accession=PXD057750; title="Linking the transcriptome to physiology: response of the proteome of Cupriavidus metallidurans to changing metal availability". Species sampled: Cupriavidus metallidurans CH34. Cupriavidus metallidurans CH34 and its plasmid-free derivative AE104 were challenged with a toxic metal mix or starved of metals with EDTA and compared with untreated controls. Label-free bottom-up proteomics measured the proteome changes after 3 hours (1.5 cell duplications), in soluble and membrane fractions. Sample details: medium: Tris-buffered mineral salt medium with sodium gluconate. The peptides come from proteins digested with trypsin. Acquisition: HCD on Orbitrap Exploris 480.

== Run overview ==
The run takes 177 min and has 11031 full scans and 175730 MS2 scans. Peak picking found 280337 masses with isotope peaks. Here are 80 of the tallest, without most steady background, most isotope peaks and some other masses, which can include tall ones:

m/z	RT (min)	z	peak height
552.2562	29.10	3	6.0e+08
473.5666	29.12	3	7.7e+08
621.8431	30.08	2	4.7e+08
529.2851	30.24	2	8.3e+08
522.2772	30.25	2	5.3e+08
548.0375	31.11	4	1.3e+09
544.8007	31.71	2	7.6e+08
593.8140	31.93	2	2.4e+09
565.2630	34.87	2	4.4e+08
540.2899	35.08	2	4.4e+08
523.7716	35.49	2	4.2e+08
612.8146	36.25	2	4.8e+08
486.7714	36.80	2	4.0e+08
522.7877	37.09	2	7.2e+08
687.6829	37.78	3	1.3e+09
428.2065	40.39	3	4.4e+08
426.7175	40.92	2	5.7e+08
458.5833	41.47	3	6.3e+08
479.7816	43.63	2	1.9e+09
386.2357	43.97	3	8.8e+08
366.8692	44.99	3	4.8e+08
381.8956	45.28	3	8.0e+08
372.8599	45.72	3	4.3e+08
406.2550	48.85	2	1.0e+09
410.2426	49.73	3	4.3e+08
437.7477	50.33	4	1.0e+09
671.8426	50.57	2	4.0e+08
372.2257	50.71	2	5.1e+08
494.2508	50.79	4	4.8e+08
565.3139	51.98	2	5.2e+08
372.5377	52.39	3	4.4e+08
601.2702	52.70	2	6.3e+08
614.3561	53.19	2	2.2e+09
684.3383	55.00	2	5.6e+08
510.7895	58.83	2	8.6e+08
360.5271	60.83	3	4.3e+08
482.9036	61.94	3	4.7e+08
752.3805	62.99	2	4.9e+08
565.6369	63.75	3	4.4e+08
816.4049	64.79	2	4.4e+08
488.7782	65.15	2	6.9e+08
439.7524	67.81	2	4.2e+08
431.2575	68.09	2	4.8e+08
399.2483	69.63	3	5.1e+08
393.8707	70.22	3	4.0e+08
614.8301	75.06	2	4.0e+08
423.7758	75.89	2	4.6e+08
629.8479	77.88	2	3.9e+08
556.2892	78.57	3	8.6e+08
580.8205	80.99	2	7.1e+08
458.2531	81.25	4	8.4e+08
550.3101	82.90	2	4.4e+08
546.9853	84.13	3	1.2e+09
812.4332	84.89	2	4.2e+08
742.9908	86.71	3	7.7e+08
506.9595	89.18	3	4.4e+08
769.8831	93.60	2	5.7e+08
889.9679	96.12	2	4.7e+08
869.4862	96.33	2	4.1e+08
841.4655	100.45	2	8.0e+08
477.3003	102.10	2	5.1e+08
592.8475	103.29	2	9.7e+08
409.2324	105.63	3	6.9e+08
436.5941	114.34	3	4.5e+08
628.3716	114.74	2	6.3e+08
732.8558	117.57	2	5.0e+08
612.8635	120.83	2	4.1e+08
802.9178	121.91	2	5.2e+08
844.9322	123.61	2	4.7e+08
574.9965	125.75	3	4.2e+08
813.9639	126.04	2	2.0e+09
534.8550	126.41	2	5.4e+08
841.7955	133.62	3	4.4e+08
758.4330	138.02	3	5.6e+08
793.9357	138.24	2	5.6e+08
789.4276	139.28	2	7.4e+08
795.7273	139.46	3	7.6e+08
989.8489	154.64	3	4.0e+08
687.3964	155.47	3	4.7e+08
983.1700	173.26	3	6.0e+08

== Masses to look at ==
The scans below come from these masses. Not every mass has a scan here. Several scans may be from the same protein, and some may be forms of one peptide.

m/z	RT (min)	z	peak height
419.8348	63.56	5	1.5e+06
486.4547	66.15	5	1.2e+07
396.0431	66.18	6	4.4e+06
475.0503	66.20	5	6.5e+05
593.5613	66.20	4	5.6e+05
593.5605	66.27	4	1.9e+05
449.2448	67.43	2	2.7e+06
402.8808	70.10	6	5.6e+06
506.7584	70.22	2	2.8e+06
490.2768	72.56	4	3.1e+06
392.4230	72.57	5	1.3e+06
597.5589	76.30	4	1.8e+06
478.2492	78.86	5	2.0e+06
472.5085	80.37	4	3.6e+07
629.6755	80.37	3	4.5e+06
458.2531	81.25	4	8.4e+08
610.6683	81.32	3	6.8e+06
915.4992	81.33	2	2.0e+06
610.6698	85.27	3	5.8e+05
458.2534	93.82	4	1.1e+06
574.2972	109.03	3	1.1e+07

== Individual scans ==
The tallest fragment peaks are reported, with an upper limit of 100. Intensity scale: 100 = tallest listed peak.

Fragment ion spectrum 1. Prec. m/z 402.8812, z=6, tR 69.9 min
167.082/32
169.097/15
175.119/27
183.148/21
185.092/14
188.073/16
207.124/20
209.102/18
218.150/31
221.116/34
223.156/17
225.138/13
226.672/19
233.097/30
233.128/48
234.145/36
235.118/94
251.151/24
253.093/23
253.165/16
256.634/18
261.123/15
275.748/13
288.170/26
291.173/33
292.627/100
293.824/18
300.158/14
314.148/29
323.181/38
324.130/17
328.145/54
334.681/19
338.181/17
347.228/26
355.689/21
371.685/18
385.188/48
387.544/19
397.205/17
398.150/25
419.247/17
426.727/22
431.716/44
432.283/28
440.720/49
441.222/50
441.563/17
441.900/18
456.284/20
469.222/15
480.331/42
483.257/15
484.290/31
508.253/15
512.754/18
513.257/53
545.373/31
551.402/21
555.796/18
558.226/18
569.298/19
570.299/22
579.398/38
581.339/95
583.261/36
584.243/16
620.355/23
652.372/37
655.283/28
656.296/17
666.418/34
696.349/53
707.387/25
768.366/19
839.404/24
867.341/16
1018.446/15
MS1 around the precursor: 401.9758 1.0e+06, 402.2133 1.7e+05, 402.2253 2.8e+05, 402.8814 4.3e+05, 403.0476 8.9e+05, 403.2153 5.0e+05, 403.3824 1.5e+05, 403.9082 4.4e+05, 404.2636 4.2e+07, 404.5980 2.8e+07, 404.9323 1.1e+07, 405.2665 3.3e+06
Candidates, best first:
1. MEHK[+57.0215]LPSLPYAHDALAPHISK (60%)
2. [+57.0215]-MEHKLPSLPYAHDALAPHISK (10%)
3. none of these (30%)
Positional isomers that this scan does not fully resolve.
Identified fragments for the leading candidate:
* 581.339 = y5
* 696.349 = b5
* 441.222 = b7++ 13C
* 440.720 = b7++
* 431.716 = b7-H2O++
* 652.372 = y6
* 583.261 = b4
* 234.145 = y2
* 291.173 = y5++
* 484.290 = y4
* 233.097 = a2
* 655.283 = int PYAHDA
* 347.228 = y3
* 398.150 = b3
* 441.900 = y12+++ 13C
* 397.205 = b6++
* 324.130 = int AHD
* 441.563 = y12+++
* 338.181 = int HIS
* 584.243 = int PYAHD
* 483.257 = parent^5

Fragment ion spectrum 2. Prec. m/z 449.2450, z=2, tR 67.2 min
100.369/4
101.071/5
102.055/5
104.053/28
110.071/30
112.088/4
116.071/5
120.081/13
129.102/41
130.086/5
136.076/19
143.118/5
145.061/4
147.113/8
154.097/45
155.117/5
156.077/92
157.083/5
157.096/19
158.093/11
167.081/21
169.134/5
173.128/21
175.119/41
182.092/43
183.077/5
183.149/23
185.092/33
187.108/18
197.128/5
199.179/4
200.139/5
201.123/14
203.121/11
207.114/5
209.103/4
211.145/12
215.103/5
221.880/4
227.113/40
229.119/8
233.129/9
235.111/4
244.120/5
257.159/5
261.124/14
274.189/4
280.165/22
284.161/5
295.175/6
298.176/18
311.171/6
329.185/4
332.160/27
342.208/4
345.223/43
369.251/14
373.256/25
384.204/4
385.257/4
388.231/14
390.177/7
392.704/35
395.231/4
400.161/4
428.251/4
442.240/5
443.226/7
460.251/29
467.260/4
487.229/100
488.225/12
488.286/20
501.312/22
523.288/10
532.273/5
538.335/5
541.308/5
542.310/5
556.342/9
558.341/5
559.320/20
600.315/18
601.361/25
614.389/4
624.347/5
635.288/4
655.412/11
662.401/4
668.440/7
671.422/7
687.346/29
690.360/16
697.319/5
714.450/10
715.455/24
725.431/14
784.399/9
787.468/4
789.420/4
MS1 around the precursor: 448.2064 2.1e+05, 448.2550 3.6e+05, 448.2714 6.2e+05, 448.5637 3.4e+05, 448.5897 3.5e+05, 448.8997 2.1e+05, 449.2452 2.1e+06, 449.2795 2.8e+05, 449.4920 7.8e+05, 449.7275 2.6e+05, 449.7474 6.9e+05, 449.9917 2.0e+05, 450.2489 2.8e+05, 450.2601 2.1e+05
Candidates, best first:
1. LPSLPYAH (99%)
Identified fragments:
* 487.229 = y4
* 156.077 = y1
* 227.113 = y2
* 392.704 = y7++
* 110.071 = immonium H
* 687.346 = y6
* 332.160 = int PYA
* 183.149 = a2
* 280.165 = b3-H2O
* 136.076 = immonium Y
* 298.176 = b3
* 600.315 = y5
* 211.145 = b2
* 784.399 = y7
* 390.177 = y3
* 244.120 = y4++
* 209.103 = y2-H2O
* 395.231 = int PSLP

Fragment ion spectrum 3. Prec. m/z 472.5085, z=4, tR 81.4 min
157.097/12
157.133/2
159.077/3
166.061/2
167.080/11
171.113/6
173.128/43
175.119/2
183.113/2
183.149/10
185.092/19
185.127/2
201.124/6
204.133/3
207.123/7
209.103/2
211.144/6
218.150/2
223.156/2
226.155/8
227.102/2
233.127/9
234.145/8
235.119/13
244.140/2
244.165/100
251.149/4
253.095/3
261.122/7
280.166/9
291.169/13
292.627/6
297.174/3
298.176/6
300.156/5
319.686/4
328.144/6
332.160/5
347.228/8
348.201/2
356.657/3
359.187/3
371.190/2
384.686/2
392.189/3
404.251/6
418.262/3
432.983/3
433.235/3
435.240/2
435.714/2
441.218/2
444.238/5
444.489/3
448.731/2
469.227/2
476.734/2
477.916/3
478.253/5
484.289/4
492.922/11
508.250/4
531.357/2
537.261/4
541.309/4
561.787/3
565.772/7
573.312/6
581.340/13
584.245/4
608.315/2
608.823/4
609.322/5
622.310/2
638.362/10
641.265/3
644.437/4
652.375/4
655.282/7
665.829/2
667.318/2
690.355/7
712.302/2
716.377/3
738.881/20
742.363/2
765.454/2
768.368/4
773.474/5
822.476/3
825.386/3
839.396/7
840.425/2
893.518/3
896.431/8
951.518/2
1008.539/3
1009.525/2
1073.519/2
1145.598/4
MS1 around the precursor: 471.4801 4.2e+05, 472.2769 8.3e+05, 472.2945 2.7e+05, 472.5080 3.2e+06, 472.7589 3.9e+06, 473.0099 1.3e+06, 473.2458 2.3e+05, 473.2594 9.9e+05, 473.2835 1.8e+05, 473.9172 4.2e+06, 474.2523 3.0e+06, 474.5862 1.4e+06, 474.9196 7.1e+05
Candidates, best first: none found

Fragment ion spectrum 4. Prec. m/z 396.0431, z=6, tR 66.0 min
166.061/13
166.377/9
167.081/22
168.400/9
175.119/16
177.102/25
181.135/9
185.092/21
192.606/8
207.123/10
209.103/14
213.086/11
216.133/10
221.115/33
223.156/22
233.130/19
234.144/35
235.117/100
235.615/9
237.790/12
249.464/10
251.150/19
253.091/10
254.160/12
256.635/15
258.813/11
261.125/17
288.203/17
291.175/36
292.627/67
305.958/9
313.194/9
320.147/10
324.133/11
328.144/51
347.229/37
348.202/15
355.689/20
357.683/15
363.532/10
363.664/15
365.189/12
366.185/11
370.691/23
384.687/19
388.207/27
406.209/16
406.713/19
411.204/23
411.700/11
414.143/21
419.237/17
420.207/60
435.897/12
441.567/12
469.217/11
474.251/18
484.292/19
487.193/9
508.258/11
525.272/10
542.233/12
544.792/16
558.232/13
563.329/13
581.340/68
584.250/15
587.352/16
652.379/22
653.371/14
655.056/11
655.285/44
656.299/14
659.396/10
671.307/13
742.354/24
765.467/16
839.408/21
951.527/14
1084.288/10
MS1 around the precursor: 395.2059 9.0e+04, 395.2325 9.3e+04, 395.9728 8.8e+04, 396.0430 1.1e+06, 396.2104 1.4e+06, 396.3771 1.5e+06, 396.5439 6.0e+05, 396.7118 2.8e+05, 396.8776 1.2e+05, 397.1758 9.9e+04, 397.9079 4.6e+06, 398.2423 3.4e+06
Candidates, best first:
1. M[+15.9949]EHKLPSLPYAHDALAPHISK (99%)
Identified fragments:
* 581.340 = y5
* 420.207 = b7++
* 655.285 = int PYAHDA
* 347.229 = y3
* 291.175 = y5++
* 234.144 = y2
* 411.204 = b7-H2O++
* 652.379 = y6
* 414.143 = b3
* 839.408 = b7
* 484.292 = y4
* 419.237 = int LAPH
* 544.792 = y10++
* 765.467 = y7
* 584.250 = int PYAHD
* 348.202 = int PHI
* 653.371 = y18+++
* 951.527 = y9
* 563.329 = y5-H2O
* 441.567 = y12+++
* 542.233 = b4
* 411.700 = b7-NH3++
* 324.133 = int AHD
* 469.217 = int PYAH
* 213.086 = b2-CH4SO
* 363.532 = y10+++
* 216.133 = y2-H2O
* 525.272 = b9++
* 487.193 = int YAHD

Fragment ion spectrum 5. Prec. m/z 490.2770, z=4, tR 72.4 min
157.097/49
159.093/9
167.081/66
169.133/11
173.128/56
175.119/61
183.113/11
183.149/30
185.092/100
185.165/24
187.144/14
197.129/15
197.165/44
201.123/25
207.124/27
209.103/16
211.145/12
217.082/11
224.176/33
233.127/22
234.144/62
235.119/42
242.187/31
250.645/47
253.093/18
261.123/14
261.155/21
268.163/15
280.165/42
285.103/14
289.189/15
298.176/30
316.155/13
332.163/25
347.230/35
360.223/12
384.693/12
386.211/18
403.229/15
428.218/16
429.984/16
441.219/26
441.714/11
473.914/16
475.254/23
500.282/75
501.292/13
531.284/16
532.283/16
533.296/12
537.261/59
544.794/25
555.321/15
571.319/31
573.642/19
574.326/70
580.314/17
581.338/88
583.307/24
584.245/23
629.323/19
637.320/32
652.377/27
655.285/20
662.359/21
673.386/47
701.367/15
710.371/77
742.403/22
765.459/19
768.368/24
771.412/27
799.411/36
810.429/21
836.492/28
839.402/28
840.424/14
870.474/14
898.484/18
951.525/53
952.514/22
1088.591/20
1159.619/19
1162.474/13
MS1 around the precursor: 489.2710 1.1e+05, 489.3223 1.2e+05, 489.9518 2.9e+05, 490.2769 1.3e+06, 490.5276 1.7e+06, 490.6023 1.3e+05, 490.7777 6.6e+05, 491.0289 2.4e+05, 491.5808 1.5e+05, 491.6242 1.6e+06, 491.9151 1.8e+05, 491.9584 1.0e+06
Relative to scan 4, this peptide measures about 413.14 Da lighter. Recurring here: that scan's y2, y3, y5, y6, y7, y9 and y10++.
Candidates, best first:
1. KLPSLPYAHDALAPHISK (99%)
Identified fragments:
* 581.338 = y5
* 710.371 = y13++
* 234.144 = y2
* 951.525 = y9
* 280.165 = int LPS-H2O
* 347.230 = y3
* 224.176 = b2-H2O
* 242.187 = b2
* 298.176 = int LPS
* 836.492 = y8
* 652.377 = y6
* 544.794 = y10++
* 584.245 = int PYAHD
* 810.429 = y15++
* 655.285 = int PYAHDA
* 1088.591 = y10
* 765.459 = y7
* 1159.619 = y11
* 580.314 = y11++
* 473.914 = y13+++
* 429.984 = y16++++
* 701.367 = y13-H2O++

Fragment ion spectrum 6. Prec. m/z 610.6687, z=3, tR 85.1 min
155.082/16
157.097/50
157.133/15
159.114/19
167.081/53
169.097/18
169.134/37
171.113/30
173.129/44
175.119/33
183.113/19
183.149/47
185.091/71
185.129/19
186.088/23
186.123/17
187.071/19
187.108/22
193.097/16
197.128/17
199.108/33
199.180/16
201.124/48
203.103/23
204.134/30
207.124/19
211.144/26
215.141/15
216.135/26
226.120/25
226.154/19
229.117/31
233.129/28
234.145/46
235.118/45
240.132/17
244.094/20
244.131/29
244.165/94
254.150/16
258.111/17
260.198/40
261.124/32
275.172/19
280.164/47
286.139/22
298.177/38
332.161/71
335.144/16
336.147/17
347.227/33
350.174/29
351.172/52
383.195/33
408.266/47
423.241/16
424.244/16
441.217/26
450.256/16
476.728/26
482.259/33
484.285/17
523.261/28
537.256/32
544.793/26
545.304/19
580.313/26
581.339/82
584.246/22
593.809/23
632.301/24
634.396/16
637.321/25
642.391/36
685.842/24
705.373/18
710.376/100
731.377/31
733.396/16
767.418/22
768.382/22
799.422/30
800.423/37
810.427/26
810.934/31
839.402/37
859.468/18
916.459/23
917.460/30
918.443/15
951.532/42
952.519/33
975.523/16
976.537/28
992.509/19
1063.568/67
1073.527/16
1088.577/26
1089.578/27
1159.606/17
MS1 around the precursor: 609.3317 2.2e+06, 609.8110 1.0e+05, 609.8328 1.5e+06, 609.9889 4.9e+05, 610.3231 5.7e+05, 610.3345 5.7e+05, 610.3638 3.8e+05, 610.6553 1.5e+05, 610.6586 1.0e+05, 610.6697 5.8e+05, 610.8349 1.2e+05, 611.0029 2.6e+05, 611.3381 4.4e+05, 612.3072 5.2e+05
Relative to scan 5, this peptide measures about 128.09 Da lighter. Recurring here: scan 5's y5, y9, y10, y10++, y11, y11++, y13++ and y15++.
Candidates, best first:
1. LPSLPYAHDALAPHISK (99%)
Identified fragments:
* 710.376 = y13++
* 581.339 = y5
* 332.161 = int PYA
* 280.164 = b3-H2O
* 183.149 = a2
* 234.145 = y2
* 951.532 = y9
* 298.177 = b3
* 347.227 = y3
* 810.934 = y15++ 13C
* 1089.578 = y10 13C
* 810.427 = y15++
* 1088.577 = y10
* 580.313 = y11++
* 211.144 = b2
* 544.793 = y10++
* 216.135 = y2-H2O
* 584.246 = int PYAHD
* 484.285 = y4
* 1159.606 = y11

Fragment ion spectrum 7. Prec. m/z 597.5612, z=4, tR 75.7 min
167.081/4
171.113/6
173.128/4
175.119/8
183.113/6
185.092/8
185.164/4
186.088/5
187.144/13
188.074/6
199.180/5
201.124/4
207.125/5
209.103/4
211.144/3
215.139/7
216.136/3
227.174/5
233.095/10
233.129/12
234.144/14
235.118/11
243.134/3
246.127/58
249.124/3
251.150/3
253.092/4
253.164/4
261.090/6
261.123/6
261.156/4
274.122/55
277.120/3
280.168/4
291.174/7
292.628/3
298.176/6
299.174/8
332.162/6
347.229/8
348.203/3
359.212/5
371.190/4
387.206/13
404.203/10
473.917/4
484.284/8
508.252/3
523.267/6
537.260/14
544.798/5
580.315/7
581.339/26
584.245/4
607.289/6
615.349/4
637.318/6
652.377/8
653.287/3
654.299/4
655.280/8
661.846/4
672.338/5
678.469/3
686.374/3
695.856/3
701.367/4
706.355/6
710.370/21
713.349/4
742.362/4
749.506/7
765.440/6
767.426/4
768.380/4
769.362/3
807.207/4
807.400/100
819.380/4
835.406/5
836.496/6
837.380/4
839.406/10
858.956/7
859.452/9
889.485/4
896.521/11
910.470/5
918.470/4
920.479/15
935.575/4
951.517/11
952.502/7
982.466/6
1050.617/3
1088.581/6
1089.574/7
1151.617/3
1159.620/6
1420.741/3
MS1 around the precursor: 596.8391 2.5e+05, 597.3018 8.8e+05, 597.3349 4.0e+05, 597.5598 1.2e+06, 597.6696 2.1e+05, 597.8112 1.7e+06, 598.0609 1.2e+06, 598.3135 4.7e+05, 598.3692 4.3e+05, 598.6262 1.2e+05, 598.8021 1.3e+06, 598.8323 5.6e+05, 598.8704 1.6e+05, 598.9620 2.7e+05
Against scan 4, the neutral mass is about 16.00 Da heavier. Recurring here: that scan's y2, y3, y4, y5, y5++, y6, y9 and y10++.
Candidates, best first:
1. M[+15.9949]EH[+15.9949]KLPSLPYAHDALAPHISK (55%)
2. M[+15.9949]EHKLP[+15.9949]SLPYAHDALAPHISK (10%)
3. none of these (35%)
Positional isomers that this scan does not fully resolve.
Identified fragments for the leading candidate:
* 581.339 = y5
* 710.370 = y13++
* 234.144 = y2
* 951.517 = y9
* 859.452 = y16++ 13C
* 655.280 = int PYAHDA
* 347.229 = y3
* 484.284 = y4
* 652.377 = y6
* 580.315 = y11++
* 858.956 = y16++
* 291.174 = y5++
* 1159.620 = y11
* 836.496 = y8
* 332.162 = int PYA
* 298.176 = int LPS
* 1088.581 = y10
* 544.798 = y10++
* 661.846 = y12++
* 584.245 = int PYAHD
* 371.190 = int DALA
* 473.917 = y13+++
* 701.367 = y13-H2O++
* 348.203 = int PHI
* 216.136 = y2-H2O

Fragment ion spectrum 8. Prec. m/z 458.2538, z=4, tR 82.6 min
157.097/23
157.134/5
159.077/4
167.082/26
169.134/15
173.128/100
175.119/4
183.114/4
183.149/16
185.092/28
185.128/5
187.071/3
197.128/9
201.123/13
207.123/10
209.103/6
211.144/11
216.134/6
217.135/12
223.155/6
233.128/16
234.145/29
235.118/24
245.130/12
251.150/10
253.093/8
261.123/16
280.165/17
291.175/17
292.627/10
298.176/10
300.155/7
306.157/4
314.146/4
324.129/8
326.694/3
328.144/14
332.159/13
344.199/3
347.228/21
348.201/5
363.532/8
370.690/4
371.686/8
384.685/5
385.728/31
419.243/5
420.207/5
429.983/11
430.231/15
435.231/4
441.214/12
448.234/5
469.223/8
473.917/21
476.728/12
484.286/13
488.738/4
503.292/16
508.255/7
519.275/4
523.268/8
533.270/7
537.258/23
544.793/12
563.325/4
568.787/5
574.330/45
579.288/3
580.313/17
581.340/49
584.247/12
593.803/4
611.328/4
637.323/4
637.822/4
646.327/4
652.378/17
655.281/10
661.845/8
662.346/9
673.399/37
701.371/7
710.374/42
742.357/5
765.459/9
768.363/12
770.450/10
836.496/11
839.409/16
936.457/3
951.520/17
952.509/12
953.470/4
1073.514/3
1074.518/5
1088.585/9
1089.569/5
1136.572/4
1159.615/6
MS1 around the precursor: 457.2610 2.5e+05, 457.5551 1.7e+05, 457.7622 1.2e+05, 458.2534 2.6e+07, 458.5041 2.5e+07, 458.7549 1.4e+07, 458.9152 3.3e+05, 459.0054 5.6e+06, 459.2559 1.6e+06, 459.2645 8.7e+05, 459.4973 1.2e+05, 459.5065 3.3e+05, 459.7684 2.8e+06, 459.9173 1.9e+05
The same neutral mass as scan 6, in a different charge state, but 2 min earlier. The peaks in common include scan 6's y4, y5, y9, y10, y10++, y11, y11++ and y13++.
Candidates, best first:
1. LPSLPYAHDALAPHISK (99%)
Identified fragments:
* 581.340 = y5
* 710.374 = y13++
* 234.145 = y2
* 347.228 = y3
* 473.917 = y13+++
* 951.520 = y9
* 280.165 = b3-H2O
* 291.175 = y5++
* 652.378 = y6
* 580.313 = y11++
* 183.149 = a2
* 430.231 = y16++++ 13C
* 484.286 = y4
* 332.159 = int PYA
* 584.247 = int PYAHD
* 544.793 = y10++
* 836.496 = y8
* 429.983 = y16++++
* 211.144 = b2
* 655.281 = int PYAHDA
* 298.176 = b3
* 765.459 = y7
* 1088.585 = y10
* 662.346 = y12++ 13C
* 661.845 = y12++
* 324.129 = int AHD
* 363.532 = y10+++
* 701.371 = y13-H2O++
* 300.155 = int DAL
* 533.270 = b10++
* 1159.615 = y11
* 216.134 = y2-H2O
* 348.201 = int PHI
* 306.157 = int APH
* 435.231 = int PHIS
* 563.325 = y5-H2O
* 326.694 = y6++

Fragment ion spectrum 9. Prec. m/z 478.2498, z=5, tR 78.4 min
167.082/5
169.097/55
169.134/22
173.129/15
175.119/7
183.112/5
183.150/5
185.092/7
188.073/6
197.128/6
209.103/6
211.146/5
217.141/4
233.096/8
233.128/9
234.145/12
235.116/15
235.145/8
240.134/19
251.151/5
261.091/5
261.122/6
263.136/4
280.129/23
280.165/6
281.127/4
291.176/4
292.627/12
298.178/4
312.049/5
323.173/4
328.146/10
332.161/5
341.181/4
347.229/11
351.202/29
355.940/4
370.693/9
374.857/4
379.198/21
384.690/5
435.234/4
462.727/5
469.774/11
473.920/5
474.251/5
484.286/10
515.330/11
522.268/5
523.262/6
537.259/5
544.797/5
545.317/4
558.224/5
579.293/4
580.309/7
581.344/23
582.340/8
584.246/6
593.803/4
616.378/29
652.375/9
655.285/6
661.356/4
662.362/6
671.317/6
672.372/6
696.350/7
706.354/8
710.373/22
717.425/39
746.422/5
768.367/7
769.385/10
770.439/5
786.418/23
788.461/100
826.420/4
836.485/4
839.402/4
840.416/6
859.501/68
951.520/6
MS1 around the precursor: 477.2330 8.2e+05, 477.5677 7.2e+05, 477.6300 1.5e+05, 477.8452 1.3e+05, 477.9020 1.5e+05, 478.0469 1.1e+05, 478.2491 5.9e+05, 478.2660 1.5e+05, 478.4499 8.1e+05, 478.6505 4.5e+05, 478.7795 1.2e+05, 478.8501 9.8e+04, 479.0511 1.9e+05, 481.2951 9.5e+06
Relative to scan 4, this peptide measures about 16.00 Da heavier. The peaks in common include scan 4's y2, y3, y4, y5, y5++, y6, y9 and y10++. Moved by the same mass: scan 4's b4 to 558.224.
Candidates, best first:
1. M[+15.9949]EH[+15.9949]KLPSLPYAHDALAPHISK (70%)
2. none of these (30%)
Identified fragments:
* 581.344 = y5
* 710.373 = y13++
* 234.145 = y2
* 347.229 = y3
* 484.286 = y4
* 652.375 = y6
* 580.309 = y11++
* 768.367 = b6
* 671.317 = b5
* 951.520 = y9
* 474.251 = y13+++ 13C
* 544.797 = y10++
* 473.920 = y13+++
* 384.690 = b6++
* 558.224 = b4
* 836.485 = y8
* 291.176 = y5++
* 579.293 = b15+++

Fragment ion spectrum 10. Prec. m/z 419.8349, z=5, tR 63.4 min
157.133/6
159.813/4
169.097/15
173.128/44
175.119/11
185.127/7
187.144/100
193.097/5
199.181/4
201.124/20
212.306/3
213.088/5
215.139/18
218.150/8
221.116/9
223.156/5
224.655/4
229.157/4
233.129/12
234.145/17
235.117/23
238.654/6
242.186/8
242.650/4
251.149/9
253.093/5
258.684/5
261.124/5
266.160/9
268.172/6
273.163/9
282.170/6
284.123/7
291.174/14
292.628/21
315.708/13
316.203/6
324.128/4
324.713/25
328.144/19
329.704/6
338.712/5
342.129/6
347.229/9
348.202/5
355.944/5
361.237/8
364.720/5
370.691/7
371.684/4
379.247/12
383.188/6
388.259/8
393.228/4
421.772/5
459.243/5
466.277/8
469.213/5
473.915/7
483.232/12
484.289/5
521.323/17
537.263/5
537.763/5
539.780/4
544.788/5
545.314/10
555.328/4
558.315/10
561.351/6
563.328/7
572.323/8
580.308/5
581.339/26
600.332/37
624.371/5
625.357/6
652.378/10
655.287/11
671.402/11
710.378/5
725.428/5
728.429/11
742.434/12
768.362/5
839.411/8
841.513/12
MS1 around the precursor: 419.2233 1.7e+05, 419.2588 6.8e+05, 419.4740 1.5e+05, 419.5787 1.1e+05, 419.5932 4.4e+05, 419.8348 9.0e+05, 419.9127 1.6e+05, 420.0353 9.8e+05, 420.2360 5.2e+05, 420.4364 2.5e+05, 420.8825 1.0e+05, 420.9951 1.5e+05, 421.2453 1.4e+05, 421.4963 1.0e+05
Relative to scan 5, the neutral mass is about 137.06 Da heavier. Shared peaks include that scan's y2, y3, y5, y6, y10++, y11++, y13++ and y13+++. Shifted by that mass: that scan's b2 to 379.247 (b3 here).
Candidates, best first:
1. HKLPSLPYAHDALAPHISK (99%)
Identified fragments:
* 581.339 = y5
* 234.145 = y2
* 291.174 = y5++
* 379.247 = b3
* 655.287 = int PYAHDA
* 545.314 = b5-H2O
* 652.378 = y6
* 347.229 = y3
* 266.160 = b2
* 273.163 = b5-H2O++
* 466.277 = y4-H2O
* 361.237 = b3-H2O
* 473.915 = y13+++
* 563.328 = b5
* 282.170 = b5++
* 329.704 = b6-H2O++
* 238.654 = b4++
* 348.202 = int PHI
* 580.308 = y11++
* 484.289 = y4
* 338.712 = b6++
* 544.788 = y10++
* 710.378 = y13++
* 324.128 = int AHD
* 242.650 = y4++

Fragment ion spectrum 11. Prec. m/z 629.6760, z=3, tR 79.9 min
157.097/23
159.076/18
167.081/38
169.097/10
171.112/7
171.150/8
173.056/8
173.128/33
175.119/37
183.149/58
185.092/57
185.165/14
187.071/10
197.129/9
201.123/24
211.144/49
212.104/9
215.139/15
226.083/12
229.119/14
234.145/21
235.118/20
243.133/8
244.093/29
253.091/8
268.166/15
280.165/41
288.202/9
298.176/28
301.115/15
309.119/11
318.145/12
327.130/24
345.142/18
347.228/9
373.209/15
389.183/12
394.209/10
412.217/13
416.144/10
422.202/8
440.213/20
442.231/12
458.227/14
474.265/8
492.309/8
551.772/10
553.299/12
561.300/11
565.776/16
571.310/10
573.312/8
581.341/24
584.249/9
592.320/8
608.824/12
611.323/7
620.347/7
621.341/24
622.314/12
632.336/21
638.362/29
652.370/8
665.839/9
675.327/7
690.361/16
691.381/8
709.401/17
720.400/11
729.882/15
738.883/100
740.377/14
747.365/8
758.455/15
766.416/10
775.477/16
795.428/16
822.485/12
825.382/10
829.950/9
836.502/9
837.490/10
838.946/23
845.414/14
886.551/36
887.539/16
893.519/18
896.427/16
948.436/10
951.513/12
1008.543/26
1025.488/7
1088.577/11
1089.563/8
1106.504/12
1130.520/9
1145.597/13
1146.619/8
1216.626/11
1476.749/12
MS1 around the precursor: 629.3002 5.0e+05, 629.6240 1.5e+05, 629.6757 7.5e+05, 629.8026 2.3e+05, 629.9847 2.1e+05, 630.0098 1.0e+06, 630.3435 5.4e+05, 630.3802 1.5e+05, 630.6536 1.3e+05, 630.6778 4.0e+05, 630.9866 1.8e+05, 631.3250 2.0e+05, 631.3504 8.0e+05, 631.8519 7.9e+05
Against scan 8, the neutral mass is about 57.02 Da heavier. The peaks in common include scan 8's b2, b3, y2 and y3. Shifted by that mass: that scan's y5 to 638.362, y6 to 709.401, y7 to 822.485, y8 to 893.519, y9 to 1008.543.
Candidates, best first:
1. LPSLPYAHDALAPH[+57.0215]ISK (75%)
2. none of these (25%)
Identified fragments:
* 738.883 = y13++
* 183.149 = a2
* 211.144 = b2
* 280.165 = b3-H2O
* 638.362 = y5
* 298.176 = b3
* 1008.543 = y9
* 621.341 = y5-NH3
* 838.946 = y15++
* 234.145 = y2
* 893.519 = y8
* 709.401 = y6
* 690.361 = y12++
* 795.428 = y14++
* 729.882 = y13-H2O++
* 1145.597 = y10
* 608.824 = y11++
* 1476.749 = y13
* 822.485 = y7
* 1216.626 = y11
* 584.249 = int PYAHD
* 347.228 = y3
* 829.950 = y15-H2O++
* 691.381 = y6-H2O
* 573.312 = y10++
* 620.347 = y5-H2O

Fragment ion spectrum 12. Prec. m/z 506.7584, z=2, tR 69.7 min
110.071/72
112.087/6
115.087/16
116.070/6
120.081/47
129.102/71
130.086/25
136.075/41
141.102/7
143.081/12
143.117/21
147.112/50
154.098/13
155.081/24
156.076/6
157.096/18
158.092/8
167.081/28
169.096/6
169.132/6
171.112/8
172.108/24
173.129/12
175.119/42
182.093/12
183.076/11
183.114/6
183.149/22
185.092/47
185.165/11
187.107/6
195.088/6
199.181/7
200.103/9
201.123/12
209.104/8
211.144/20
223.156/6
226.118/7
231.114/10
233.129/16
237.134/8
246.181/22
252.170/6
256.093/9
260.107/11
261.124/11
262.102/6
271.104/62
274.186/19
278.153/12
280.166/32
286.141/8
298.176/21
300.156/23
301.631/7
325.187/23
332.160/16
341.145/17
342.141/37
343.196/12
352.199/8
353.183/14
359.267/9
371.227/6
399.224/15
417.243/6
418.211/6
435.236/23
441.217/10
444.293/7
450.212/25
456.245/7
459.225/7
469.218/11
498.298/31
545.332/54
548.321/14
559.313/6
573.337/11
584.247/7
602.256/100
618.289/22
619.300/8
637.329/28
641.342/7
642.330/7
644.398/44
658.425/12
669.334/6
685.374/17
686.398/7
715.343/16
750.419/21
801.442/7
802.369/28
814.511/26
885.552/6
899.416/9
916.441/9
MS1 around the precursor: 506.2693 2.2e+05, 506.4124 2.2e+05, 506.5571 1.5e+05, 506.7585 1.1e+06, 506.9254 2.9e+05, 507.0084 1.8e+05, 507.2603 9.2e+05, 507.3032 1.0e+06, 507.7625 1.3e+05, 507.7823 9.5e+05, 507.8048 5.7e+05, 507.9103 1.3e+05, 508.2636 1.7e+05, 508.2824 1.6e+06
Against scan 2, this peptide measures about 115.03 Da heavier. Recurring here: scan 2's b2 and b3. Moved by the same mass, divided by the ion's charge: that scan's y1 to 271.104 (y2 here), y2 to 342.141 (y3 here), y4 to 602.256 (y5 here), y4++ to 301.631 (y5++ here), y5 to 715.343 (y6 here).
Candidates, best first:
1. LPSLPYAHD (99%)
Identified fragments:
* 602.256 = y5
* 110.071 = immonium H
* 271.104 = y2
* 136.075 = immonium Y
* 342.141 = y3
* 280.166 = b3-H2O
* 802.369 = y7
* 450.212 = y8++
* 183.149 = a2
* 298.176 = b3
* 211.144 = b2
* 715.343 = y6
* 332.160 = int PYA
* 469.218 = int PYAH
* 899.416 = y8
* 301.631 = y5++
* 584.247 = y5-H2O

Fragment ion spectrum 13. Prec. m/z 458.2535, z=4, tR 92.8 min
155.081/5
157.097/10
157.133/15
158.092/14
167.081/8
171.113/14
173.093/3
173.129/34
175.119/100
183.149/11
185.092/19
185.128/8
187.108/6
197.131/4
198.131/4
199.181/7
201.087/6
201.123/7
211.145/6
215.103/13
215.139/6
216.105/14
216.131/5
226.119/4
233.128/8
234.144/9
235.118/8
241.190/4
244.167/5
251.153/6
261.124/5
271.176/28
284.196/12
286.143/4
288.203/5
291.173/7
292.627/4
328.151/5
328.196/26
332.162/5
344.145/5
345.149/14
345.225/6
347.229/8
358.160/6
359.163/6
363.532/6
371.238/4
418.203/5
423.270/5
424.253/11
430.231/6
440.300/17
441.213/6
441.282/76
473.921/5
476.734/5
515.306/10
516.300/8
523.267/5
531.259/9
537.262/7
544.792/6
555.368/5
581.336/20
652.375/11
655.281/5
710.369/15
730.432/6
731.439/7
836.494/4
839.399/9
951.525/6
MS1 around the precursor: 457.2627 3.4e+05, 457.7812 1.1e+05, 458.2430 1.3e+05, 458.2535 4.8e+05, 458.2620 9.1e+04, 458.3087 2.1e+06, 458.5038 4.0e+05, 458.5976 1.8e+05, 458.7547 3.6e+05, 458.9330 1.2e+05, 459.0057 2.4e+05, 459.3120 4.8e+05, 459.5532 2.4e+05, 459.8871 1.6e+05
Same neutral mass as scan 6, in a different charge state, but 8 min later. The peaks in common include that scan's b2, y2, y3, y5, y9, y10++ and y13++.
Candidates, best first:
1. LPSLPYAHDALAPHISK (99%)
Identified fragments:
* 581.336 = y5
* 710.369 = y13++
* 652.375 = y6
* 183.149 = a2
* 234.144 = y2
* 347.229 = y3
* 291.173 = y5++
* 544.792 = y10++
* 951.525 = y9
* 211.145 = b2
* 363.532 = y10+++
* 473.921 = y13+++
* 216.131 = y2-H2O
* 836.494 = y8

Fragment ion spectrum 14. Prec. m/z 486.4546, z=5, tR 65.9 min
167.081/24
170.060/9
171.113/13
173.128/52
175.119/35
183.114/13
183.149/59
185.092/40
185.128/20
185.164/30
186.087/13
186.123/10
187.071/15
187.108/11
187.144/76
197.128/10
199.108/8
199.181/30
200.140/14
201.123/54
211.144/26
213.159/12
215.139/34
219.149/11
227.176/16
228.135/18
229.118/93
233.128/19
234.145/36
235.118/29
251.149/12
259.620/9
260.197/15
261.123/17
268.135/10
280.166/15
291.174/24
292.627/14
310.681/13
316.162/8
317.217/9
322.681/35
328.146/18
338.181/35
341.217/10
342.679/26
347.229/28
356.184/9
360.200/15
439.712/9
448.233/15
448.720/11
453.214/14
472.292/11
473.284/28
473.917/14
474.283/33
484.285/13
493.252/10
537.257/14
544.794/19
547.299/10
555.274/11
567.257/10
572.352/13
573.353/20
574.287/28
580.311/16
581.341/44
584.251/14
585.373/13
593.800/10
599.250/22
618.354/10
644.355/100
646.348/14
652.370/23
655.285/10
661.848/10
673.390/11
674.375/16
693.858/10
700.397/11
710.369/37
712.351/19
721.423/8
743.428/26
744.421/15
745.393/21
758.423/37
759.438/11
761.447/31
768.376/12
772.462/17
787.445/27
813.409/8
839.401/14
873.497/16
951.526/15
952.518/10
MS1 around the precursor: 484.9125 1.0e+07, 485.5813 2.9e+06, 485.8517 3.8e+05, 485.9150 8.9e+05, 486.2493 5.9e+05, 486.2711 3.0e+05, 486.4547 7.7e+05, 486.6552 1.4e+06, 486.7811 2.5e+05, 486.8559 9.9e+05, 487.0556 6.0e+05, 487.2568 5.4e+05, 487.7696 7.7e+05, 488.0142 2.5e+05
Candidates, best first:
1. M[+15.9949]EHK[+57.0215]LPSLPYAHDALAPHISK (40%)
2. [+57.0215]-M[+15.9949]EHKLPSLPYAHDALAPHISK (15%)
3. M[+15.9949]EH[+57.0215]KLPSLPYAHDALAPHISK (10%)
4. none of these (35%)
Positional isomers that this scan does not fully resolve.
Identified fragments for the leading candidate:
* 581.341 = y5
* 710.369 = y13++
* 234.145 = y2
* 347.229 = y3
* 291.174 = y5++
* 652.370 = y6
* 599.250 = b4
* 544.794 = y10++
* 712.351 = b5
* 580.311 = y11++
* 951.526 = y9
* 473.917 = y13+++
* 484.285 = y4
* 555.274 = b14+++
* 448.720 = b7++
* 493.252 = b12+++
* 661.848 = y12++
* 439.712 = b7-H2O++

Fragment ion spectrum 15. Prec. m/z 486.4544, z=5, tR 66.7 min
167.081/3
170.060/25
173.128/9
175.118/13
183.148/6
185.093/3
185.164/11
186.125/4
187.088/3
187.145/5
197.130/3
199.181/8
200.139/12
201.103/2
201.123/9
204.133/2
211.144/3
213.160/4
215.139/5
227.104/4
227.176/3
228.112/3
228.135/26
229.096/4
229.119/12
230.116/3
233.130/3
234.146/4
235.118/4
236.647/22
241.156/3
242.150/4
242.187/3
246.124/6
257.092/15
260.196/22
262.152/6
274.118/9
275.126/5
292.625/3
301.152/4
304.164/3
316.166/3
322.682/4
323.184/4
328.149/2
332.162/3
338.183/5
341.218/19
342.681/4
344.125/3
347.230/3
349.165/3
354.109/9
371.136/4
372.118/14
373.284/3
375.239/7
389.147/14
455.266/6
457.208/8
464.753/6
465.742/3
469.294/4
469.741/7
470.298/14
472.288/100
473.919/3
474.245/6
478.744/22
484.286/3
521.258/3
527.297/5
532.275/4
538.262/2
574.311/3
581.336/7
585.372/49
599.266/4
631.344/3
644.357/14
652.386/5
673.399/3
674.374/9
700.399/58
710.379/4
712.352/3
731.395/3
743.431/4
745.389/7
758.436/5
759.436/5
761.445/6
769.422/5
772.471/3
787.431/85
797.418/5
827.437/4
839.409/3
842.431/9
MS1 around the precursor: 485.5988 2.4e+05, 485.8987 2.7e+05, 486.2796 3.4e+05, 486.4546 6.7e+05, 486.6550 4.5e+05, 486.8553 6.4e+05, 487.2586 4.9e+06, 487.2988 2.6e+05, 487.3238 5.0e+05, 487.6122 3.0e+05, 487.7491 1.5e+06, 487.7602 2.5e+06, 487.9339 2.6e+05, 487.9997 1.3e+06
Candidates, best first:
1. M[+15.9949]EHK[+57.0215]LPSLPYAHDALAPHISK (25%)
2. [+57.0215]-M[+15.9949]EHKLPSLPYAHDALAPHISK (5%)
3. M[+15.9949]EH[+57.0215]KLPSLPYAHDALAPHISK (5%)
4. none of these (65%)
Positional isomers that this scan does not fully resolve.
Identified fragments for the leading candidate:
* 581.336 = y5
* 652.386 = y6
* 710.379 = y13++
* 234.146 = y2
* 599.266 = b4
* 712.352 = b5
* 347.230 = y3
* 473.919 = y13+++
* 484.286 = y4

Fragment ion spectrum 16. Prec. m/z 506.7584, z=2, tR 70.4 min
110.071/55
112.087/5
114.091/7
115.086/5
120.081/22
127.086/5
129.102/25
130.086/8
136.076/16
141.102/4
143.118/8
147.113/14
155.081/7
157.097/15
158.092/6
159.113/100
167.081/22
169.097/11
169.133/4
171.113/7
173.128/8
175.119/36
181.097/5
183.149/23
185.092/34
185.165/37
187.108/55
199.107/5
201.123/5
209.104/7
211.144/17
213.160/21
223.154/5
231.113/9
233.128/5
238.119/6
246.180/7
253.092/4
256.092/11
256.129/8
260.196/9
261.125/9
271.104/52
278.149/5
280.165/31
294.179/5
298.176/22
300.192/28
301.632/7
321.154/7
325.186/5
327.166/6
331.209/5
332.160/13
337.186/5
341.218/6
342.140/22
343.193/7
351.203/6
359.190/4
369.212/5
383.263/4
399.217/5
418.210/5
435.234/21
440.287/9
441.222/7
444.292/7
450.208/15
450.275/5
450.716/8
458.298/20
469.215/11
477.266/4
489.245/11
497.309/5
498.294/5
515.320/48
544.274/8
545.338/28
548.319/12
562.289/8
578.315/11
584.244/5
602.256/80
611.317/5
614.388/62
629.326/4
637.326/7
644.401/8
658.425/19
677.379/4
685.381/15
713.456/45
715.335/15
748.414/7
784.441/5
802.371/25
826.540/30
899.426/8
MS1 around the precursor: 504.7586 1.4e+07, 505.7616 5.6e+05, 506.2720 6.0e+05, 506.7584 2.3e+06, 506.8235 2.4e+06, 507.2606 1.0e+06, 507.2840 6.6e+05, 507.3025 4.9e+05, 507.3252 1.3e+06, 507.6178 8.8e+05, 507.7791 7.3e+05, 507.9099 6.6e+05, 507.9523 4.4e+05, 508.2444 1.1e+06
Same precursor as scan 12. Recurring here: scan 12's b3, y2, y3, y5, y5++, y6, y7 and y8.
Candidates, best first:
1. LPSLPYAHD (99%)
Identified fragments:
* 602.256 = y5
* 110.071 = immonium H
* 271.104 = y2
* 280.165 = b3-H2O
* 802.371 = y7
* 183.149 = a2
* 342.140 = y3
* 298.176 = b3
* 211.144 = b2
* 136.076 = immonium Y
* 715.335 = y6
* 332.160 = int PYA
* 899.426 = y8
* 301.632 = y5++
* 584.244 = y5-H2O
* 253.092 = y2-H2O
* 629.326 = int PSLPYA

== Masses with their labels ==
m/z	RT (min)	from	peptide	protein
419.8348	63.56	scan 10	HKLPSLPYAHDALAPHISK	sodB
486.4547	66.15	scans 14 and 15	M[+15.9949]EHK[+57.0215]LPSLPYAHDALAPHISK (only a guess)	sodB, if the peptide is right
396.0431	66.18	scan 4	M[+15.9949]EHKLPSLPYAHDALAPHISK	sodB
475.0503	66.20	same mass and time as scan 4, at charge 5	M[+15.9949]EHKLPSLPYAHDALAPHISK	sodB
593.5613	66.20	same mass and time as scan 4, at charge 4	M[+15.9949]EHKLPSLPYAHDALAPHISK	sodB
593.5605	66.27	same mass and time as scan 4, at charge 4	M[+15.9949]EHKLPSLPYAHDALAPHISK	sodB
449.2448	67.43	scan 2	LPSLPYAH	sodB
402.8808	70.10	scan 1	MEHK[+57.0215]LPSLPYAHDALAPHISK (uncertain)	sodB, if the peptide is right
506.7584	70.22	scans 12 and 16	LPSLPYAHD	sodB
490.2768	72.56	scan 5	KLPSLPYAHDALAPHISK	sodB
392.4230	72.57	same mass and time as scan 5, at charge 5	KLPSLPYAHDALAPHISK	sodB
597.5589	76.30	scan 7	M[+15.9949]EH[+15.9949]KLPSLPYAHDALAPHISK (uncertain)	sodB, if the peptide is right
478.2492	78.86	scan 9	M[+15.9949]EH[+15.9949]KLPSLPYAHDALAPHISK (uncertain)	sodB, if the peptide is right
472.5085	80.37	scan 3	unknown	-
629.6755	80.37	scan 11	LPSLPYAHDALAPH[+57.0215]ISK (uncertain)	sodB, if the peptide is right
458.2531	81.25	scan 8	LPSLPYAHDALAPHISK	sodB
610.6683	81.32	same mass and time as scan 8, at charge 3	LPSLPYAHDALAPHISK	sodB
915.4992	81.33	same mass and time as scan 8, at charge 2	LPSLPYAHDALAPHISK	sodB
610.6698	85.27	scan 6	LPSLPYAHDALAPHISK	sodB
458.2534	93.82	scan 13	LPSLPYAHDALAPHISK	sodB
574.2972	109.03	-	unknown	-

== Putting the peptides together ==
- Scans 2, 4, 5, 6, 8, 10, 12, 13 and 16: 6 peptides of Superoxide dismutase (sodB, Q1LR01). These scans cover residues 1-21 of its 192 residues. Scans 1, 7, 9, 11, 14 and 15 may belong here too.